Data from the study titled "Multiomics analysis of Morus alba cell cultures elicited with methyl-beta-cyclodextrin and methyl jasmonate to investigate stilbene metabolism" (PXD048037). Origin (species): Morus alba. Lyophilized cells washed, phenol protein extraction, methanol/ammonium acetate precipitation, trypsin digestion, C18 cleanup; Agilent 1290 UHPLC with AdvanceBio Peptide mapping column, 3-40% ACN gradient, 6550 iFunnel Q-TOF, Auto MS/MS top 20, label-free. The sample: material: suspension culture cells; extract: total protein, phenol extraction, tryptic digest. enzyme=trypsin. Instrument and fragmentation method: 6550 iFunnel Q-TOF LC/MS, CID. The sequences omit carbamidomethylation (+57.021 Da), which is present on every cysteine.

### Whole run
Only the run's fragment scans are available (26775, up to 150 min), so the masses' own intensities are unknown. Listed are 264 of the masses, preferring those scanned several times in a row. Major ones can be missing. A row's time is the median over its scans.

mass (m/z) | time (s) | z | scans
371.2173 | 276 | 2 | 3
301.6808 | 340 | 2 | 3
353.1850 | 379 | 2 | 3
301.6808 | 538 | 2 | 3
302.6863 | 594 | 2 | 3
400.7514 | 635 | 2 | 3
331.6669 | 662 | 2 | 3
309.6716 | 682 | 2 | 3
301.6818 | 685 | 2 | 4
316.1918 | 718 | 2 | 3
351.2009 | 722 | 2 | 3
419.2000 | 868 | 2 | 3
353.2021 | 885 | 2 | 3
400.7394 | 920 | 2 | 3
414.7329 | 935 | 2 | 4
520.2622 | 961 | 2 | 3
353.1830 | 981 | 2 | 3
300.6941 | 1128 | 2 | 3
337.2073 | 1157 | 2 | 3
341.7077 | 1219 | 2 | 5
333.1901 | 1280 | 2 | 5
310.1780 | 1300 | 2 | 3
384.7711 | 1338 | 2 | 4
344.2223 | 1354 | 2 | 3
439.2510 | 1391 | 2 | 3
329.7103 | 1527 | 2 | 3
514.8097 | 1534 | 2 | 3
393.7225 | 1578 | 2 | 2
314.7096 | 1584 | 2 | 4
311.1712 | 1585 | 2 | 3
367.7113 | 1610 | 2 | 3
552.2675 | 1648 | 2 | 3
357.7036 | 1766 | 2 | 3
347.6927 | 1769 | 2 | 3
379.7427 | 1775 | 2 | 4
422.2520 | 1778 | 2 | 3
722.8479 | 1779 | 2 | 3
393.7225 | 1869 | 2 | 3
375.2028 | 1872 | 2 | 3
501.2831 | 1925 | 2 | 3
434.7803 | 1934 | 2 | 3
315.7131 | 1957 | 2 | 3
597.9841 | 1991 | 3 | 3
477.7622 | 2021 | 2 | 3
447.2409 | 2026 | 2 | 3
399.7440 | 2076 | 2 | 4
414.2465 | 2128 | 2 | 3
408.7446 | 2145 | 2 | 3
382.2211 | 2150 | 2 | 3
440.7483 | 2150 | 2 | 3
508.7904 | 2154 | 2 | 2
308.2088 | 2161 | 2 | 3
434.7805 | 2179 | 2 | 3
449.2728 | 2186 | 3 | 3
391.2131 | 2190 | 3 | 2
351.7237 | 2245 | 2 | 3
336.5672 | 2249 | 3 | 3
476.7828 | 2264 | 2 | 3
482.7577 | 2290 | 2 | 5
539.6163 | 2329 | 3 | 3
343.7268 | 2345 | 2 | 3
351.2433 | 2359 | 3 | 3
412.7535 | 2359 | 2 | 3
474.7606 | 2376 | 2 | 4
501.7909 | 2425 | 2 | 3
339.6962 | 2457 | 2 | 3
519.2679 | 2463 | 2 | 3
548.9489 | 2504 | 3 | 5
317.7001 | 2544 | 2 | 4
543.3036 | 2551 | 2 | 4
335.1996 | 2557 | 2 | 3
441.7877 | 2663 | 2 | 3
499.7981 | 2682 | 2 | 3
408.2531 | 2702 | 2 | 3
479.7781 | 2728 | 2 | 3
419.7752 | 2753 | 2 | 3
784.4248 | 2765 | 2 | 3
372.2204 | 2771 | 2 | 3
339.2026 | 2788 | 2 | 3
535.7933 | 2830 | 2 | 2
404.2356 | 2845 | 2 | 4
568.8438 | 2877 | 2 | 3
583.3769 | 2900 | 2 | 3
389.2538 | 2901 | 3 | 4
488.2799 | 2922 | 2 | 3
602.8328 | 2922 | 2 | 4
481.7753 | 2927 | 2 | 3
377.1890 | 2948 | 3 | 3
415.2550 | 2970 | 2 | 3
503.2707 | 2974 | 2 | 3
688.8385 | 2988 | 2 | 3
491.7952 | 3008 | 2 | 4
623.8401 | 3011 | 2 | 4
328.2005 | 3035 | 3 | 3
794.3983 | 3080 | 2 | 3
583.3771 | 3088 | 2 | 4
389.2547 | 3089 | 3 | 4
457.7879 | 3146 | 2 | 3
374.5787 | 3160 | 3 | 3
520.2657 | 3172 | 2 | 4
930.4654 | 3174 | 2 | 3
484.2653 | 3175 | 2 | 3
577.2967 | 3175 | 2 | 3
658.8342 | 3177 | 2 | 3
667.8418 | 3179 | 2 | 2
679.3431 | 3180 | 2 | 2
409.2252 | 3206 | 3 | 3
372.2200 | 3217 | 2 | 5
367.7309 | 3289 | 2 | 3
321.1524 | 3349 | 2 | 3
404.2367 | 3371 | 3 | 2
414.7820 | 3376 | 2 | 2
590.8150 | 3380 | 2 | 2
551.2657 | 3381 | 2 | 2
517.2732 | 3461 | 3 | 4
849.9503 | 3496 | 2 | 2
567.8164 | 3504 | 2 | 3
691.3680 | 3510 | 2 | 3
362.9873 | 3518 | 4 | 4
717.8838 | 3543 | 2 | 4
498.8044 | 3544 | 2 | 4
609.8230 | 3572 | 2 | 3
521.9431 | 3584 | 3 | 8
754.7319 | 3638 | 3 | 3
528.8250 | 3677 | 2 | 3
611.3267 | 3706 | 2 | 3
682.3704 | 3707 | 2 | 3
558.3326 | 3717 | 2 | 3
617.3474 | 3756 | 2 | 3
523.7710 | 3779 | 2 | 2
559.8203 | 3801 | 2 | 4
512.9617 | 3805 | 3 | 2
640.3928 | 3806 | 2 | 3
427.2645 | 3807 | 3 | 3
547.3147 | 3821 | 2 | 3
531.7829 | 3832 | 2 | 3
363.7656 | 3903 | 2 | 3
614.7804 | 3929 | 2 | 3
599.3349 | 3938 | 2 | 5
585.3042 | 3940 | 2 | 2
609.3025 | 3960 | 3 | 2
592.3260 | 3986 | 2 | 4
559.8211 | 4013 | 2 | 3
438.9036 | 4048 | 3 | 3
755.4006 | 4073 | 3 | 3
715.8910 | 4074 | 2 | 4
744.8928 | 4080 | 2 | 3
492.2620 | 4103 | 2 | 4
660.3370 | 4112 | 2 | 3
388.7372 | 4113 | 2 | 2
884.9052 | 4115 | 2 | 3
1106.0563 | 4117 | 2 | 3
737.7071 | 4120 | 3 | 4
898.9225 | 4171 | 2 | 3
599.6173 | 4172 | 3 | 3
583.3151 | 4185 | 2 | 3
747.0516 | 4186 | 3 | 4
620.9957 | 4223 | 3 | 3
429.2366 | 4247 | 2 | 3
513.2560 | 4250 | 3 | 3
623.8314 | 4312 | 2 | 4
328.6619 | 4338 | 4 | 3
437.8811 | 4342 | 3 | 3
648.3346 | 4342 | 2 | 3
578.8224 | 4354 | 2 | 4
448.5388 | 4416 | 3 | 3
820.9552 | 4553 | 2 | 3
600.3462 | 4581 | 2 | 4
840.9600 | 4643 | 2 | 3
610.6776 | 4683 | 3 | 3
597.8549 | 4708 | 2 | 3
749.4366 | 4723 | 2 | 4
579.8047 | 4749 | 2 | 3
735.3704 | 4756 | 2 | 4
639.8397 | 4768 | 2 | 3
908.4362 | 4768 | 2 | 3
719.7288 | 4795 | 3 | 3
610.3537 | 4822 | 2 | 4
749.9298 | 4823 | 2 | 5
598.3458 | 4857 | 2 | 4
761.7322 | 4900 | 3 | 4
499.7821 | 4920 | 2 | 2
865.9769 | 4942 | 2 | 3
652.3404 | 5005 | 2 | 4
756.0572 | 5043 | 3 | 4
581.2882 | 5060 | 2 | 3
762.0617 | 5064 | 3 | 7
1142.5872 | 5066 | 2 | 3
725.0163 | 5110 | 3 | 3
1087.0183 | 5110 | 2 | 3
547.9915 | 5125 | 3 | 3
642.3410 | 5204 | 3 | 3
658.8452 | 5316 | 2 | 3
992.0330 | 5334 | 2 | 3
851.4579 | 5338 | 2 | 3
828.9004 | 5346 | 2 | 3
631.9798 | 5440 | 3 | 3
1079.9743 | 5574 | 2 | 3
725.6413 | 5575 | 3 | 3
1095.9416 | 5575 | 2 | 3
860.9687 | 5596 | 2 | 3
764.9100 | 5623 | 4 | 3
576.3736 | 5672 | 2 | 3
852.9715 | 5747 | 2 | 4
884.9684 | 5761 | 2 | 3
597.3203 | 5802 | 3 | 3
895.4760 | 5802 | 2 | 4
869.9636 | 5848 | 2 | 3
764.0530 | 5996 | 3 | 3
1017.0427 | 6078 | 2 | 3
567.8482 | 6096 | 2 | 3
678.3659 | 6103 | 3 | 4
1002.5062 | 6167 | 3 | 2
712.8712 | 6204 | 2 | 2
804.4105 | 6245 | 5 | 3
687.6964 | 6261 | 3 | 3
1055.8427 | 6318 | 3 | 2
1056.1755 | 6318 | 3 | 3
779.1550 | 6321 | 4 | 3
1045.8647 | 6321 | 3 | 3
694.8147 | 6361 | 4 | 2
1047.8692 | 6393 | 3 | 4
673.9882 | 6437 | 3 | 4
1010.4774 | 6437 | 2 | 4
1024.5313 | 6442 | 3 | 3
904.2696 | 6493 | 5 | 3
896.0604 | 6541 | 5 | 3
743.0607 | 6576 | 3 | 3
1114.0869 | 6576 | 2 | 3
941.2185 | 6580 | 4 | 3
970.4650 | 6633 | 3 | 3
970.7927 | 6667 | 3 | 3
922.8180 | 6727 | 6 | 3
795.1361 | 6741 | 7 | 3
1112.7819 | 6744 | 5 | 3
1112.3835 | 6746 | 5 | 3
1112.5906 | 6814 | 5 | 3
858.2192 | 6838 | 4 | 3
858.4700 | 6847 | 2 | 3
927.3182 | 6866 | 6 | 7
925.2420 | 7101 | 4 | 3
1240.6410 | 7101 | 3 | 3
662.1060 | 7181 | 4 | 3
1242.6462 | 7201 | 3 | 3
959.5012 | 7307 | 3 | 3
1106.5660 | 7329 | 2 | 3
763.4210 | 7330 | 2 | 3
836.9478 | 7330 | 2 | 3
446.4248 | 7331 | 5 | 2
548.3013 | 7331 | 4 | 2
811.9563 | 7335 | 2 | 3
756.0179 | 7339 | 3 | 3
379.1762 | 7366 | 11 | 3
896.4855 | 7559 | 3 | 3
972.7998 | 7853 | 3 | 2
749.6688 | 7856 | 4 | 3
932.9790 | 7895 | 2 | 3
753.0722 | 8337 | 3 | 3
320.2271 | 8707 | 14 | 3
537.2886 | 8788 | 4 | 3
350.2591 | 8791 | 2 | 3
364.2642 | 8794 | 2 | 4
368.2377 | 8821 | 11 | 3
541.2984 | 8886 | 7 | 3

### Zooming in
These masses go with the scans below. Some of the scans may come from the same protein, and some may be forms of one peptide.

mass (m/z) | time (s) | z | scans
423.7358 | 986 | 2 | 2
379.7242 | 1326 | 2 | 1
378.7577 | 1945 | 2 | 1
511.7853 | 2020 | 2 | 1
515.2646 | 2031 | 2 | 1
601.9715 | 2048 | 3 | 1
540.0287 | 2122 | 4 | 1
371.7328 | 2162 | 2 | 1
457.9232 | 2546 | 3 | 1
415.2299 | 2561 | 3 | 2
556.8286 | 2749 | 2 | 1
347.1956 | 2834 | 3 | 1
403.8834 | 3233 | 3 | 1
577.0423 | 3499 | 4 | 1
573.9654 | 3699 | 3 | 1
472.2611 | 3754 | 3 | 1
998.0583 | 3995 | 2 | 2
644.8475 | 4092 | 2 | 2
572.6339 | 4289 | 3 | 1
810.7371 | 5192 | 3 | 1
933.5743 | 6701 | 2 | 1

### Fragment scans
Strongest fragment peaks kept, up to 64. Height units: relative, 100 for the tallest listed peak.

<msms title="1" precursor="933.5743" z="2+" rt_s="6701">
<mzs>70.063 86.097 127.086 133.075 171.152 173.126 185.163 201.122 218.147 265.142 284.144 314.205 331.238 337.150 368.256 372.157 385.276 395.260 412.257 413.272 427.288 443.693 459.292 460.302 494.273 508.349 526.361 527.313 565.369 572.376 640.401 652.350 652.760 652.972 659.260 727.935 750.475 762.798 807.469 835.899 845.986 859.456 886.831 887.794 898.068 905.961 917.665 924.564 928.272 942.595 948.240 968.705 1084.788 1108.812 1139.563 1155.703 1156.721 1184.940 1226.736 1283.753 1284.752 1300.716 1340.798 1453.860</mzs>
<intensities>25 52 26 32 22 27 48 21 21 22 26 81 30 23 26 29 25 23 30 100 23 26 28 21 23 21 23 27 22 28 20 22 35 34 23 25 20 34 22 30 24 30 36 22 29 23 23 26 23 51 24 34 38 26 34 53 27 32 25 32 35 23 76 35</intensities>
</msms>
Sequences that fit: {"SILVLGGAGGVGTLVIQLAK": "99%"}
Source protein: Quinone oxidoreductase-like protein (L484_020498, W9SPT9, Morus notabilis)
Fragment annotation:
mz,ion
218.15,y2
331.24,y3
459.29,y4
572.38,y5
942.60,y9
1155.70,y12
1226.74,y13
1283.75,y14
1340.80,y15
1453.86,y16
201.12,b2
314.21,b3
413.27,b4
526.36,b5
640.40,b7
924.56,b11
395.26,b4-H2O
508.35,b5-H2O
565.37,b6-H2O
807.47,b10-H2O
173.13,a2
385.28,a4
427.29,int. TLVI
86.10,immonium L/I
1284.75,y14 13C

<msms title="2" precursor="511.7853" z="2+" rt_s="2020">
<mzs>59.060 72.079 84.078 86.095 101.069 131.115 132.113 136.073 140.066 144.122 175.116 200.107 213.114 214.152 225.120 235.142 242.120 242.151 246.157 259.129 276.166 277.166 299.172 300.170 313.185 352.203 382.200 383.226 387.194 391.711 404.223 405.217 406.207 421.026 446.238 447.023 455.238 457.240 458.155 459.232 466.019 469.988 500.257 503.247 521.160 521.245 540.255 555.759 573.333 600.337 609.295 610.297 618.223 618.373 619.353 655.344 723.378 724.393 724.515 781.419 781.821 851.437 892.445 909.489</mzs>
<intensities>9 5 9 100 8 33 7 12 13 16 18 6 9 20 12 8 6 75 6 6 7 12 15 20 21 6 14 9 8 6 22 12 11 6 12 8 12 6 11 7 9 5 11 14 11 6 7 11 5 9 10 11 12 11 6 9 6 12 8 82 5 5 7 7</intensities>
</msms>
Sequences that fit: {"IQYTIQTR": "98%"}
Source protein: ATP synthase 24 kDa subunit (L484_005188, W9QC63, Morus notabilis)
Fragment annotation:
mz,ion
175.12,y1
276.17,y2
404.22,y3
781.42,y6
909.49,y7
455.24,y7++
242.15,b2
405.22,b3
619.35,b5
387.19,y3-NH3
600.34,y5-H2O
892.45,y7-NH3
446.24,y7-H2O++
225.12,b2-NH3
214.15,a2
86.10,immonium L/I
101.07,immonium Q

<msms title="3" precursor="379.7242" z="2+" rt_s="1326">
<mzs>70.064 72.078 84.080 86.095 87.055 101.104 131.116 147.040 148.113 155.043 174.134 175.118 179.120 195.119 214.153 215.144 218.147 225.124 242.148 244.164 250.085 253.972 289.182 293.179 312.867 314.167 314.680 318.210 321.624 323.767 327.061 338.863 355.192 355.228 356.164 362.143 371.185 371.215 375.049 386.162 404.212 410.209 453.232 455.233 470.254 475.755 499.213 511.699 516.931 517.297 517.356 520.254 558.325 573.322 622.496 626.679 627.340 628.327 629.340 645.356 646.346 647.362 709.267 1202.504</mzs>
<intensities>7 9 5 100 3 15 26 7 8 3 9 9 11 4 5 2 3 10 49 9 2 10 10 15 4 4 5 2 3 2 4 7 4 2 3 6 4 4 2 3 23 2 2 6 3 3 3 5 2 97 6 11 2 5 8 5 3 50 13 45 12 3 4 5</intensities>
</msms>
Sequences that fit: {"IQIDAAK": "95%"}
Source protein: NAD(P)-binding domain-containing protein (L484_021269, W9SIH0, Morus notabilis)
Fragment annotation:
mz,ion
218.15,y2
289.18,y3
404.21,y4
517.30,y5
645.36,y6
242.15,b2
355.23,b3
470.25,b4
627.34,y6-H2O
628.33,y6-NH3
225.12,b2-NH3
453.23,b4-NH3
214.15,a2
371.22,precursor-NH3++
84.08,immonium K-NH3
86.10,immonium L/I

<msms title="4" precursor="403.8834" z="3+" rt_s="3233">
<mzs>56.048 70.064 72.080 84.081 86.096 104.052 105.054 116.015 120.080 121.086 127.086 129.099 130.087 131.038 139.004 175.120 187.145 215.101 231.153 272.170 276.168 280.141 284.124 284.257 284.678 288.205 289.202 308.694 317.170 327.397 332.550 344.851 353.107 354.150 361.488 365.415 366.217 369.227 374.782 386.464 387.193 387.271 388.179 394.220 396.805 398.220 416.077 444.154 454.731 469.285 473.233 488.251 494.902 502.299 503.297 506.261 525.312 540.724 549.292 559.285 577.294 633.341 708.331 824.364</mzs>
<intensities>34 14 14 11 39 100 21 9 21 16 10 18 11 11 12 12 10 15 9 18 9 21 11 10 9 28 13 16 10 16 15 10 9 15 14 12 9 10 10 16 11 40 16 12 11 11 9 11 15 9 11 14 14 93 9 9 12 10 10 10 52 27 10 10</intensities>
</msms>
Sequences that fit: {"KFETAMDVLR": "99%"}
Source protein: ATP synthase 24 kDa subunit (L484_005188, W9QC63, Morus notabilis)
Fragment annotation:
mz,ion
175.12,y1
288.21,y2
387.27,y3
502.30,y4
633.34,y5
317.17,y5++
276.17,b2
506.26,b4
577.29,b5
708.33,b6
388.18,b3-NH3
488.25,b4-H2O
559.29,b5-H2O
215.10,int. DV
72.08,immonium V
84.08,immonium K-NH3
86.10,immonium L/I
104.05,immonium M
120.08,immonium F
105.05,immonium M 13C

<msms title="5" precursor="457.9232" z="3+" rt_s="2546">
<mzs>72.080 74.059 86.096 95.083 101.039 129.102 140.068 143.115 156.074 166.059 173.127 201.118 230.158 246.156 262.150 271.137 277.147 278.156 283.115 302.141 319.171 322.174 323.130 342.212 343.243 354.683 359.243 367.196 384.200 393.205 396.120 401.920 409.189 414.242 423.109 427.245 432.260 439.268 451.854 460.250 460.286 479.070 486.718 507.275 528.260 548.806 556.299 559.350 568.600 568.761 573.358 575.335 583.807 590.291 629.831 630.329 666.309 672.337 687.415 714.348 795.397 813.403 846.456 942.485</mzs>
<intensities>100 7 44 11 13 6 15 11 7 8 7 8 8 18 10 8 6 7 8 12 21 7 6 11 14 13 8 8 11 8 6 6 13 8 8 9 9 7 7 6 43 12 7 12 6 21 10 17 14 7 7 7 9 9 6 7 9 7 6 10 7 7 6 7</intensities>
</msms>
Sequences that fit: {"AVK[Carbamyl]EGGEVVTIAR": "80%", "[Carbamyl]-AVKEGGEVVTIAR": "10%"}
The peaks do not settle the modification site.
Source protein: Quinone oxidoreductase-like protein (L484_020498, W9SPT9, Morus notabilis)
Fragment annotation (first sequence):
mz,ion
246.16,y2
359.24,y3
460.29,y4
559.35,y5
342.21,b3
714.35,b7
813.40,b8
507.28,b10++
414.24,y8-NH3++
795.40,b8-H2O
72.08,immonium V
74.06,immonium T
86.10,immonium L/I

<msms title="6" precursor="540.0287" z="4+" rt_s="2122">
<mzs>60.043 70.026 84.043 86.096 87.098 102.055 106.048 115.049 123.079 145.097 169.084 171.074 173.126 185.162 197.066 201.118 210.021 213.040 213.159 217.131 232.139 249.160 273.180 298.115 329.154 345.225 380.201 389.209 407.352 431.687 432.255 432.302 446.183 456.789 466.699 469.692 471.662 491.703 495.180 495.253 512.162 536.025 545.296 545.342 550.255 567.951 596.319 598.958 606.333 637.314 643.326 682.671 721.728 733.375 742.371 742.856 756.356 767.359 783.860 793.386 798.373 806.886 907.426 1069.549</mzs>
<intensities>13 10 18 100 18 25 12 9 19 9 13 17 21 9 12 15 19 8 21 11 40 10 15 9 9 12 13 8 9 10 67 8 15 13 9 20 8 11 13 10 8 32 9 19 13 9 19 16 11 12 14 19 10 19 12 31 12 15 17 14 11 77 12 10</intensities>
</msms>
Sequences that fit: {"LVQHQPTQHPTSEELSIGR": "90%"}
Source protein: small monomeric GTPase (L484_007731, W9RIB4, Morus notabilis)
Fragment annotation:
mz,ion
232.14,y2
345.23,y3
432.26,y4
545.34,y5
213.16,b2
606.33,b5
1069.55,b9
742.37,b13++
495.25,b13+++
806.89,b14++
733.38,b13-H2O++
798.37,b14-NH3++
185.16,a2
60.04,immonium S
84.04,immonium E-H2O
86.10,immonium L/I
102.06,immonium E
87.10,immonium L/I 13C

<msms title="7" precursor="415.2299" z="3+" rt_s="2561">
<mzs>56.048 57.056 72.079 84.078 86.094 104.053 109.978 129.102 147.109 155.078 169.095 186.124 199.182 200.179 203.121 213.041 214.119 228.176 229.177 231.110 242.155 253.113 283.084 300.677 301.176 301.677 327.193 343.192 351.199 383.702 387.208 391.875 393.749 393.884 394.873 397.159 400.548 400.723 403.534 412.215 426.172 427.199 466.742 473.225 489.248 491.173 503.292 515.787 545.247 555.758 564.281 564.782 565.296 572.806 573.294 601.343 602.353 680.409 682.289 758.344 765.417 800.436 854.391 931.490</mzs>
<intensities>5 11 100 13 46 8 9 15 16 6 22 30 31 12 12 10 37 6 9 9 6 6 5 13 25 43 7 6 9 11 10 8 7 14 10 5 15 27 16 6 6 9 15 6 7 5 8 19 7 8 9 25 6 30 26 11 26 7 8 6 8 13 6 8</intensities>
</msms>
Sequences that fit: {"VNVMFQHIQK": "75%"}
Fragment annotation:
mz,ion
327.19,y5++
800.44,y6
400.72,y6++
931.49,y7
515.79,y8++
572.81,y9++
214.12,b2
129.10,y1-H2O
564.28,y9-NH3++
427.20,b4-NH3
573.29,b5-H2O
186.12,a2
72.08,immonium V
86.09,immonium L/I
104.05,immonium M

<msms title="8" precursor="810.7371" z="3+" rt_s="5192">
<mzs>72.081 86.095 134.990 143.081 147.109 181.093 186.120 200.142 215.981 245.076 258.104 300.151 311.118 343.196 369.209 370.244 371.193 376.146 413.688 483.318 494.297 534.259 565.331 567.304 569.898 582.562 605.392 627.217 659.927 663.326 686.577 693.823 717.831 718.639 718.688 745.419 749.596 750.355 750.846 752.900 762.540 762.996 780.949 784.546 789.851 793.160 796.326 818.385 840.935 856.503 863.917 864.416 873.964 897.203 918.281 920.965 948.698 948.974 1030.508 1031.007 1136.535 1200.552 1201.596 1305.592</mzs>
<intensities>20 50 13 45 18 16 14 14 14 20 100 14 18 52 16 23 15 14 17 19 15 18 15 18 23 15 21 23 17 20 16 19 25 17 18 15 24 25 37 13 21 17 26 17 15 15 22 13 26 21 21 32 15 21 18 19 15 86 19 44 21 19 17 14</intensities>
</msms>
Sequences that fit: {"AADLYGLNILADGIHDDSSNVTR": "90%"}
Source protein: Arogenate dehydratase (L484_008978, W9R3D1, Morus notabilis)
Fragment annotation:
mz,ion
1200.55,y11
693.82,y13++
750.36,y14++
863.92,y16++
948.97,y18++
1030.51,y19++
143.08,b2
258.10,b3
371.19,b4
534.26,b5
343.20,a4
72.08,immonium V
86.10,immonium L/I
864.42,y16++ 13C
1031.01,y19++ 13C

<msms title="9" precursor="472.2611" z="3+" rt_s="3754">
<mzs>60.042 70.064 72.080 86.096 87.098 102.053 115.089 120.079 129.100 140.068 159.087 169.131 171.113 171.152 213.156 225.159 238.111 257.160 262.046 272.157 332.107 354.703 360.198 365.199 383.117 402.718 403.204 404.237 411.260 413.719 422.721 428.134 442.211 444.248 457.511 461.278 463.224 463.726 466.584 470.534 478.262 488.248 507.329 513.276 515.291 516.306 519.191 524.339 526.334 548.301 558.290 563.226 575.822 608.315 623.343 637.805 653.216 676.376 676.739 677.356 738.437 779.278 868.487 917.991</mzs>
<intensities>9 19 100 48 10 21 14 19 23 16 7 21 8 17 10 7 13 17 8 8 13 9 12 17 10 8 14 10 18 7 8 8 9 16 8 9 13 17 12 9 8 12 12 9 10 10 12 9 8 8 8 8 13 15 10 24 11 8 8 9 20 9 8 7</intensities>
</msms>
Sequences that fit: {"VAAAALNPVDFK[Carbamyl]R": "15%", "LPSILVDESSVQK": "10%"}
Source protein: a variant or close relative of Quinone oxidoreductase-like protein (L484_020498, W9SPT9, Morus notabilis), if the peptide is right
Fragment annotation (first sequence):
mz,ion
608.32,y4
402.72,y6++
171.11,b2
466.58,precursor-NH3+++
70.06,immonium P
72.08,immonium V
86.10,immonium L/I
120.08,immonium F
87.10,immonium L/I 13C

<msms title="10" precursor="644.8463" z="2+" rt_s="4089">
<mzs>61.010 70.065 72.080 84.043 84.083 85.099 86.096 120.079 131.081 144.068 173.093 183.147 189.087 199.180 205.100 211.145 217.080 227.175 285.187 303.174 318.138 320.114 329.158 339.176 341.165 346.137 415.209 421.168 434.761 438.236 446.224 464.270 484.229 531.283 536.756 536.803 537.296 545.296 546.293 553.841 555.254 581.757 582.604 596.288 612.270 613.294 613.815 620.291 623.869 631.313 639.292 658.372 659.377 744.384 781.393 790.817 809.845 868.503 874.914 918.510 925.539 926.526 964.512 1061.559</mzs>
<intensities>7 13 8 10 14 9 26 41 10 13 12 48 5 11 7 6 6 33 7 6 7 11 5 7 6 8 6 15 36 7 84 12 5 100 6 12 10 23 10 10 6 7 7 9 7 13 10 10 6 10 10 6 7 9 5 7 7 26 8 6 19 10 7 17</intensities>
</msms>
Sequences that fit: {"DTFGPILVPSDK": "99%"}
Source protein: fumarate hydratase (L484_007482, W9RTY2, Morus notabilis)
Fragment annotation:
mz,ion
446.22,y4
545.30,y5
658.37,y6
868.50,y8
434.76,y8++
925.54,y9
536.80,y10++
217.08,b2
421.17,b4
631.31,b6
744.38,b7
346.14,b3-H2O
613.29,b6-H2O
189.09,a2
70.07,immonium P
72.08,immonium V
86.10,immonium L/I
120.08,immonium F

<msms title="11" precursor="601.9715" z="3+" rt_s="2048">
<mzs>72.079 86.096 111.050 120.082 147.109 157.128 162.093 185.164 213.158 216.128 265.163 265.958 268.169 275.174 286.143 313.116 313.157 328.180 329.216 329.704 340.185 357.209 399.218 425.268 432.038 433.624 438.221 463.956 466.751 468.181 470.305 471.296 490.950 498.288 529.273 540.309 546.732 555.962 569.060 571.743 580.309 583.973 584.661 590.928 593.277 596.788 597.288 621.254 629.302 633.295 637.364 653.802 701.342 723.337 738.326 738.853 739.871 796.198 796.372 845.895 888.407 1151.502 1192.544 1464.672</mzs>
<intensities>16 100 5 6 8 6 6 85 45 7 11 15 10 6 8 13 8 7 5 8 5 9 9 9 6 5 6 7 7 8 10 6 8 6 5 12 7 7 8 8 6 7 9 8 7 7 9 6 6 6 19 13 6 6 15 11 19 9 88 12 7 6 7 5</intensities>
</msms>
Sequences that fit: {"IVDGLDGDSSHAPPPAGAK": "90%"}
Source protein: Poly(RC)-binding protein 1 (L484_024555, W9RHP7, Morus notabilis)
Fragment annotation:
mz,ion
275.17,y3
540.31,y6
637.36,y7
466.75,y10++
653.80,y14++
738.85,y16++
796.37,y17++
845.90,y18++
213.16,b2
328.18,b3
498.29,b5
701.34,y15-H2O++
185.16,a2
72.08,immonium V
86.10,immonium L/I

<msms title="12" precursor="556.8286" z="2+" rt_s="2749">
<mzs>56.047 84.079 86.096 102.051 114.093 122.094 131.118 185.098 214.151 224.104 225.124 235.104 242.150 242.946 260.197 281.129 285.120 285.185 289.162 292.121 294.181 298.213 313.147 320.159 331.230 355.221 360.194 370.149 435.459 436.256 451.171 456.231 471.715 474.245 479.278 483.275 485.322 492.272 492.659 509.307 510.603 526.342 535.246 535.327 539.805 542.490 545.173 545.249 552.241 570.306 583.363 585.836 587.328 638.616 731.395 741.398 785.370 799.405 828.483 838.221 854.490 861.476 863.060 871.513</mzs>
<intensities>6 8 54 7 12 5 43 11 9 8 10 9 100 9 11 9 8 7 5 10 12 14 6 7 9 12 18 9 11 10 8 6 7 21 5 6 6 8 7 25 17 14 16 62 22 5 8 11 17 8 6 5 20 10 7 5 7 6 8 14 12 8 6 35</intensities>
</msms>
Sequences that fit: {"LQIK[Carbamyl]LNANR": "90%"}
Source protein: Small nuclear ribonucleoprotein G (L484_019147, W9RGQ3, Morus notabilis)
Fragment annotation:
mz,ion
289.16,y2
360.19,y3
474.25,y4
587.33,y5
871.51,y7
436.26,y7++
242.15,b2
526.34,b4
456.23,y4-H2O
570.31,y5-NH3
741.40,y6-NH3
854.49,y7-NH3
225.12,b2-NH3
509.31,b4-NH3
214.15,a2
86.10,immonium L/I

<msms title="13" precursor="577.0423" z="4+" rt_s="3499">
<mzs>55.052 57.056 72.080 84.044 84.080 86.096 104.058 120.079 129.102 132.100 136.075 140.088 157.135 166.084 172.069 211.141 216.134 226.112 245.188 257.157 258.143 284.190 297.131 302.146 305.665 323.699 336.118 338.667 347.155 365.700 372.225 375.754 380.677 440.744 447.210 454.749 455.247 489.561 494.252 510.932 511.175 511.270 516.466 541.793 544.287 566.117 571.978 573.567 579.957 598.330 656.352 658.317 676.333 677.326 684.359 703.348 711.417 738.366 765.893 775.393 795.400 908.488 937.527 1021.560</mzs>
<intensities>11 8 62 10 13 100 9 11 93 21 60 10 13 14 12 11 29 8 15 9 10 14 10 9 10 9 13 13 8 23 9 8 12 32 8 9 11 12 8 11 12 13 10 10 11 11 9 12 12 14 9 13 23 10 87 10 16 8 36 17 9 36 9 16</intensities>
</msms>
Sequences that fit: {"FKVGDEVYGDINEKPLEPQK": "90%"}
Source protein: Quinone oxidoreductase-like protein (L484_020498, W9SPT9, Morus notabilis)
Fragment annotation:
mz,ion
372.23,y3
711.42,y6
541.79,y9++
598.33,y10++
684.36,y12++
765.89,y13++
510.93,y13+++
676.33,b6
338.67,b6++
775.39,b7
129.10,y1-H2O
258.14,y2-NH3
658.32,b6-H2O
336.12,int. YGD
72.08,immonium V
84.04,immonium E-H2O
84.08,immonium K-NH3
86.10,immonium L/I
120.08,immonium F
136.08,immonium Y
511.27,y13+++ 13C

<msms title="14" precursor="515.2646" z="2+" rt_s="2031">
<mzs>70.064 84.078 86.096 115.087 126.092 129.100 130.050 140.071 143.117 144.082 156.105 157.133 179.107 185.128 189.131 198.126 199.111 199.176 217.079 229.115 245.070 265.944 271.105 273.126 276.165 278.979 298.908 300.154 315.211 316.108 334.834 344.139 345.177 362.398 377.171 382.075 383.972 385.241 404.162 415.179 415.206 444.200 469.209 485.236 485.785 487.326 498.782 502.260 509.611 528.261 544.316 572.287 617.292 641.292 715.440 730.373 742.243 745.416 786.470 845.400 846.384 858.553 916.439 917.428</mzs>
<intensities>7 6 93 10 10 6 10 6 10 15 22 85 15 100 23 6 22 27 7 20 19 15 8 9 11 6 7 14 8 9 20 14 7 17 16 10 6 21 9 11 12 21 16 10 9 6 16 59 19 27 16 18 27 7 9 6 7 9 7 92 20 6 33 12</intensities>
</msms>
Sequences that fit: {"LADLDPETR": "99%"}
Source protein: CS domain-containing protein (L484_006823, W9RP37, Morus notabilis)
Fragment annotation:
mz,ion
276.17,y2
502.26,y4
617.29,y5
730.37,y6
845.40,y7
916.44,y8
185.13,b2
300.15,b3
528.26,b5
485.24,y4-NH3
157.13,a2
415.18,int. ADLD
70.06,immonium P
86.10,immonium L/I

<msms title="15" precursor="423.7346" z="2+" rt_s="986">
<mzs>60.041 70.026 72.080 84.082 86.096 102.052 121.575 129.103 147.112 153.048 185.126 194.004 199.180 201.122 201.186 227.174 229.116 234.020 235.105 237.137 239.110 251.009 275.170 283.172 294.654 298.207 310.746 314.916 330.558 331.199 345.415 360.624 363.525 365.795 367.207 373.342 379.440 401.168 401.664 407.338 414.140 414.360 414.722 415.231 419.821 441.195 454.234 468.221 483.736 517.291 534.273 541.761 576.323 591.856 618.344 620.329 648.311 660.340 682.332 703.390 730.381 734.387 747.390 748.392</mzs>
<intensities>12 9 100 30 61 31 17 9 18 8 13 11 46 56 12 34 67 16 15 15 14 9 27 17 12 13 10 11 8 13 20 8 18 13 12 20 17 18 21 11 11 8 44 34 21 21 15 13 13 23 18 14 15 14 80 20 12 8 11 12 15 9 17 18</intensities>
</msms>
Sequences that fit: {"VETELGAK": "95%"}
Source protein: Succinate dehydrogenase subunit 5 (L484_003374, W9QQ76, Morus notabilis)
Fragment annotation:
mz,ion
147.11,y1
275.17,y3
517.29,y5
618.34,y6
747.39,y7
229.12,b2
129.10,y1-H2O
441.20,b4-H2O
682.33,b7-H2O
201.12,a2
414.72,precursor-H2O++
72.08,immonium V
84.08,immonium K-NH3
86.10,immonium L/I

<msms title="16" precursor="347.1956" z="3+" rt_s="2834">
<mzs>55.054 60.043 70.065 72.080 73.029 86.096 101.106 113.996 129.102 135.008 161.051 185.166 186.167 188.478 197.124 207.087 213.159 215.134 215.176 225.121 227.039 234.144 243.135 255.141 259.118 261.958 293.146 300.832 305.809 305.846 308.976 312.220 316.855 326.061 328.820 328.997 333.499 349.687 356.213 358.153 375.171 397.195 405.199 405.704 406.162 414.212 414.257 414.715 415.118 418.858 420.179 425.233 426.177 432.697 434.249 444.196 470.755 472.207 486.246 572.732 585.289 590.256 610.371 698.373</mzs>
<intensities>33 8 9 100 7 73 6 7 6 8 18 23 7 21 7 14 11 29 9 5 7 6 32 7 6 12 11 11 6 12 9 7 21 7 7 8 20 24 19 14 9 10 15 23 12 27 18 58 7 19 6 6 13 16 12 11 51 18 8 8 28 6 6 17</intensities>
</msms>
Sequences that fit: {"VLELLCHR": "99%"}
Source protein: Trafficking protein particle complex subunit 5 (L484_005440, W9RC51, Morus notabilis)
Fragment annotation:
mz,ion
472.21,y3
585.29,y4
293.15,y4++
698.37,y5
349.69,y5++
414.21,y6++
470.76,y7++
213.16,b2
185.17,a2
72.08,immonium V
86.10,immonium L/I
186.17,a2 13C

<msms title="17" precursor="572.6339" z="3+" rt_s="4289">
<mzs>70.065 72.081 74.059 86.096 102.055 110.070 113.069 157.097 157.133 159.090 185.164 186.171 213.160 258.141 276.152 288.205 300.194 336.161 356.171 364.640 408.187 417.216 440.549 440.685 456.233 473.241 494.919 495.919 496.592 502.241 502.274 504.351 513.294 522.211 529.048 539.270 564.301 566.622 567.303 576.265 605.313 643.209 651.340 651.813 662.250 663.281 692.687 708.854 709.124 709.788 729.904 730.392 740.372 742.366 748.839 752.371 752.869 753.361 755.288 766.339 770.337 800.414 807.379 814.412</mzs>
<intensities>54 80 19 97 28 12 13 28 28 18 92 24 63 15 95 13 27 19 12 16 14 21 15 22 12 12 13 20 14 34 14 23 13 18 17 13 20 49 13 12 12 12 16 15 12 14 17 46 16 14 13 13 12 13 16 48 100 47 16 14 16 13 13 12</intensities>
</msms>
Sequences that fit: {"VLSPTESFIHTLDEK": "90%"}
Source protein: a variant or close relative of ATP citrate synthase (L484_027742, W9RKQ8, Morus notabilis)
Fragment annotation:
mz,ion
74.06,y1++
276.15,y2
605.31,y5
742.37,y6
708.85,y12++
752.37,y13++
213.16,b2
300.19,b3
258.14,y2-H2O
651.81,y11-NH3++
800.41,y14-NH3++
185.16,a2
566.62,precursor-H2O+++
70.07,immonium P
72.08,immonium V
86.10,immonium L/I
102.06,immonium E
110.07,immonium H

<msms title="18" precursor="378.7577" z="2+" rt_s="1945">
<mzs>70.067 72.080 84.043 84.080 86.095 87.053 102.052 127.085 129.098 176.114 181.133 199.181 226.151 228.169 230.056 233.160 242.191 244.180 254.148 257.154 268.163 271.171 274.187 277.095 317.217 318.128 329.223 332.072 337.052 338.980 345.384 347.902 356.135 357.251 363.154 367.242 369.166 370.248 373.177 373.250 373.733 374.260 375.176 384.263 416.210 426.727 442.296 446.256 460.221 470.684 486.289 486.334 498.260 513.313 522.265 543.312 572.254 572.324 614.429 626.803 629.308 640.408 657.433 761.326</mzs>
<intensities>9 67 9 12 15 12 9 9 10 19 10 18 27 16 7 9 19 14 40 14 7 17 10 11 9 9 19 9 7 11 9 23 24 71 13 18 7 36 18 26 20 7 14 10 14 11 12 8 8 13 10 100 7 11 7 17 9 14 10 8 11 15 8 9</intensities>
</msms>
Sequences that fit: {"AAKIVRV": "45%", "AAKLVRV": "45%"}
The sequence fits with Ile and with Leu.
Source protein: Cytochrome P450 704C1 (L484_016778, W9ST88, Morus notabilis)
Fragment annotation (first sequence):
mz,ion
274.19,y2
373.25,y3
486.33,y4
614.43,y5
271.17,b3
384.26,b4
257.15,y2-NH3
254.15,b3-NH3
233.16,b5-H2O++
370.25,precursor-NH3++
72.08,immonium V
84.08,immonium K-NH3
86.10,immonium L/I

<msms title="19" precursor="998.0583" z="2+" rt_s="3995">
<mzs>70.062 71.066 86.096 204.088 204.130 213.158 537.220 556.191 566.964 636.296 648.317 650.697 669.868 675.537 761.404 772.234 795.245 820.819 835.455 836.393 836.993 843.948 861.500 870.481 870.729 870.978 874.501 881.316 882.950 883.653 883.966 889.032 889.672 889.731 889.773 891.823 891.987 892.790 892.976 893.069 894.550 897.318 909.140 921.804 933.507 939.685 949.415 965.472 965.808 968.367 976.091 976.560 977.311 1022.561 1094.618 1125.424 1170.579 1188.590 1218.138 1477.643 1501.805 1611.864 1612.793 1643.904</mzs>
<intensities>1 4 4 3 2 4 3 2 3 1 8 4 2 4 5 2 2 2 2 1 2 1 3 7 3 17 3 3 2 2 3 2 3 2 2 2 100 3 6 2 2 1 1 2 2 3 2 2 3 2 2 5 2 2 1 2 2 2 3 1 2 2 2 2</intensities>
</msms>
Sequences that fit: {"IVPPSK[Carbamyl]TNAGILLPESSTK": "40%"}
Source protein: Protein groES (L484_010016, W9QG08, Morus notabilis), if the peptide is right
Fragment annotation:
mz,ion
648.32,y6
761.40,y7
874.50,y8
1501.81,y14
891.99,y17++
213.16,b2
933.51,b9-H2O
1643.90,b16-NH3
86.10,immonium L/I

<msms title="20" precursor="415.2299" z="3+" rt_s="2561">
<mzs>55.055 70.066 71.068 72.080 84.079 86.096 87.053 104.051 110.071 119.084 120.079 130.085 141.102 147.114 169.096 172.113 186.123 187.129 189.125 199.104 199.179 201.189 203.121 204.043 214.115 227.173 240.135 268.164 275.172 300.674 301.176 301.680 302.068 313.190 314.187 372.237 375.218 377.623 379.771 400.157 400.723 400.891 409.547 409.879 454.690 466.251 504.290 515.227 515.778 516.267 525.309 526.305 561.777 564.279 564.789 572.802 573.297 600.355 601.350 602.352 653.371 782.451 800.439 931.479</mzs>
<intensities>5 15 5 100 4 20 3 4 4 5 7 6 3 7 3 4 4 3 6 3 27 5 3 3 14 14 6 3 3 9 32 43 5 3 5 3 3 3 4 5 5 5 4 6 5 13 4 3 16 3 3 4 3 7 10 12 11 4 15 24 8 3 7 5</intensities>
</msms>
Sequences that fit: {"VNVMFQHIQK": "75%"}
Fragment annotation:
mz,ion
147.11,y1
275.17,y2
525.31,y4
653.37,y5
800.44,y6
400.72,y6++
931.48,y7
466.25,y7++
515.78,y8++
572.80,y9++
214.12,b2
313.19,b3
130.09,y1-NH3
564.28,y9-NH3++
186.12,a2
409.55,precursor-NH3+++
72.08,immonium V
84.08,immonium K-NH3
86.10,immonium L/I
104.05,immonium M
110.07,immonium H
120.08,immonium F
409.88,precursor-NH3+++ 13C

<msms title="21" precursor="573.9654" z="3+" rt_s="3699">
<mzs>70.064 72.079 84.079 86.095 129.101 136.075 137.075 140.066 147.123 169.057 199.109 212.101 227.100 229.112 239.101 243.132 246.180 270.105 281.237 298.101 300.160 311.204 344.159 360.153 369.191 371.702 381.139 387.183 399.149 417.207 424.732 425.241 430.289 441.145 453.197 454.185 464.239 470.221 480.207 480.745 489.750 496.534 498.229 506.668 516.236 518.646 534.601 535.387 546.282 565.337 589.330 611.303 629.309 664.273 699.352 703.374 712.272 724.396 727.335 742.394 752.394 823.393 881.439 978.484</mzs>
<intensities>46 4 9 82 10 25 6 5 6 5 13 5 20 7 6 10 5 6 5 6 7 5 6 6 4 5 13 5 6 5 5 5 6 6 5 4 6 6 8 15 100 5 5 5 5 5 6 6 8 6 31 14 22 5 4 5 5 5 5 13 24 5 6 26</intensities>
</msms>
Sequences that fit: {"EGETVLLPEYGGTQVK": "90%"}
Source protein: Protein groES (L484_010016, W9QG08, Morus notabilis)
Fragment annotation:
mz,ion
246.18,y2
589.33,y6
752.39,y7
881.44,y8
978.48,y9
489.75,y9++
546.28,y10++
516.24,b5
629.31,b6
742.39,b7
129.10,y1-H2O
480.75,y9-H2O++
298.10,b3-H2O
399.15,b4-H2O
498.23,b5-H2O
611.30,b6-H2O
724.40,b7-H2O
70.06,immonium P
72.08,immonium V
86.10,immonium L/I
136.08,immonium Y

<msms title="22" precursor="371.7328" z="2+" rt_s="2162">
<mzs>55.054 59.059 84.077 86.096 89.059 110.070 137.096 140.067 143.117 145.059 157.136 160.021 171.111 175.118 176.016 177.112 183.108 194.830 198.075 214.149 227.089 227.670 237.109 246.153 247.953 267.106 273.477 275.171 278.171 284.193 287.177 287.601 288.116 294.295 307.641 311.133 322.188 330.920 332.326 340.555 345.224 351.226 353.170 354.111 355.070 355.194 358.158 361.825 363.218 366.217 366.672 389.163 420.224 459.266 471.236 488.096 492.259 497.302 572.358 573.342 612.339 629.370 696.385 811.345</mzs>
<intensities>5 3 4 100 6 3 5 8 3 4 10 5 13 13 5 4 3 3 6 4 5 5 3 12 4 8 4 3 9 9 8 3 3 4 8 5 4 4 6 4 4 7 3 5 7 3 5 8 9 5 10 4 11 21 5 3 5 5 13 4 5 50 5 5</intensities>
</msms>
Sequences that fit: {"LGLNVAR": "99%"}
Source protein: Arogenate dehydratase (L484_008978, W9R3D1, Morus notabilis)
Fragment annotation:
mz,ion
175.12,y1
246.15,y2
345.22,y3
459.27,y4
572.36,y5
629.37,y6
171.11,b2
284.19,b3
497.30,b5
278.17,y5-NH3++
612.34,y6-NH3
143.12,a2
363.22,precursor-NH3++
86.10,immonium L/I

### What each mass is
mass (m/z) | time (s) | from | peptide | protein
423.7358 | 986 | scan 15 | VETELGAK | Succinate dehydrogenase subunit 5 (W9QQ76)
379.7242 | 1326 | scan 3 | IQIDAAK | NAD(P)-binding domain-containing protein (W9SIH0)
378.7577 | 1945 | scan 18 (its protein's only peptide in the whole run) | AAKIVRV (I or L uncertain) | Cytochrome P450 704C1 (W9ST88) (rests on one peptide)
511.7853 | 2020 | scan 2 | IQYTIQTR | ATP synthase 24 kDa subunit (W9QC63)
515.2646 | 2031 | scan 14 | LADLDPETR | CS domain-containing protein (W9RP37)
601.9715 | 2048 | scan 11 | IVDGLDGDSSHAPPPAGAK | Poly(RC)-binding protein 1 (W9RHP7)
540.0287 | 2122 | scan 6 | LVQHQPTQHPTSEELSIGR | small monomeric GTPase (W9RIB4)
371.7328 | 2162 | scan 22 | LGLNVAR | Arogenate dehydratase (W9R3D1)
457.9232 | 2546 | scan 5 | AVK[Carbamyl]EGGEVVTIAR (site uncertain) | Quinone oxidoreductase-like protein (W9SPT9)
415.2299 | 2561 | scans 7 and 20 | VNVMFQHIQK (uncertain) | -
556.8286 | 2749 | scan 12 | LQIK[Carbamyl]LNANR | Small nuclear ribonucleoprotein G (W9RGQ3)
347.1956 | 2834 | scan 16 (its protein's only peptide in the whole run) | VLELLCHR | Trafficking protein particle complex subunit 5 (W9RC51) (rests on one peptide)
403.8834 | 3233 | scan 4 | KFETAMDVLR | ATP synthase 24 kDa subunit (W9QC63)
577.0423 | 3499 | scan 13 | FKVGDEVYGDINEKPLEPQK | Quinone oxidoreductase-like protein (W9SPT9)
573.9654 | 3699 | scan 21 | EGETVLLPEYGGTQVK | Protein groES (W9QG08)
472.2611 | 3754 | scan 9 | VAAAALNPVDFK[Carbamyl]R (only a guess) | a variant or close relative of Quinone oxidoreductase-like protein (W9SPT9), if the peptide is right
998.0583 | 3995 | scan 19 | IVPPSK[Carbamyl]TNAGILLPESSTK (only a guess) | Protein groES (W9QG08), if the peptide is right
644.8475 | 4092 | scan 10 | DTFGPILVPSDK | fumarate hydratase (W9RTY2)
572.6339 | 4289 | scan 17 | VLSPTESFIHTLDEK | a variant or close relative of ATP citrate synthase (W9RKQ8)
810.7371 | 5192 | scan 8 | AADLYGLNILADGIHDDSSNVTR | Arogenate dehydratase (W9R3D1)
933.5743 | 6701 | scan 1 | SILVLGGAGGVGTLVIQLAK | Quinone oxidoreductase-like protein (W9SPT9)

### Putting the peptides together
- Scans 1, 5 and 13: 3 peptides of Quinone oxidoreductase-like protein (L484_020498, W9SPT9, Morus notabilis). These scans cover residues 89-108, 159-178 and 237-249 of its 318 residues. Scan 9 may belong here too.
- Scans 2 and 4: 2 peptides of ATP synthase 24 kDa subunit (L484_005188, W9QC63, Morus notabilis). These scans cover residues 160-169 and 206-213 of its 343 residues.
- Scans 8 and 22: 2 peptides of Arogenate dehydratase (L484_008978, W9R3D1, Morus notabilis). These scans cover residues 247-253 and 282-304 of its 427 residues.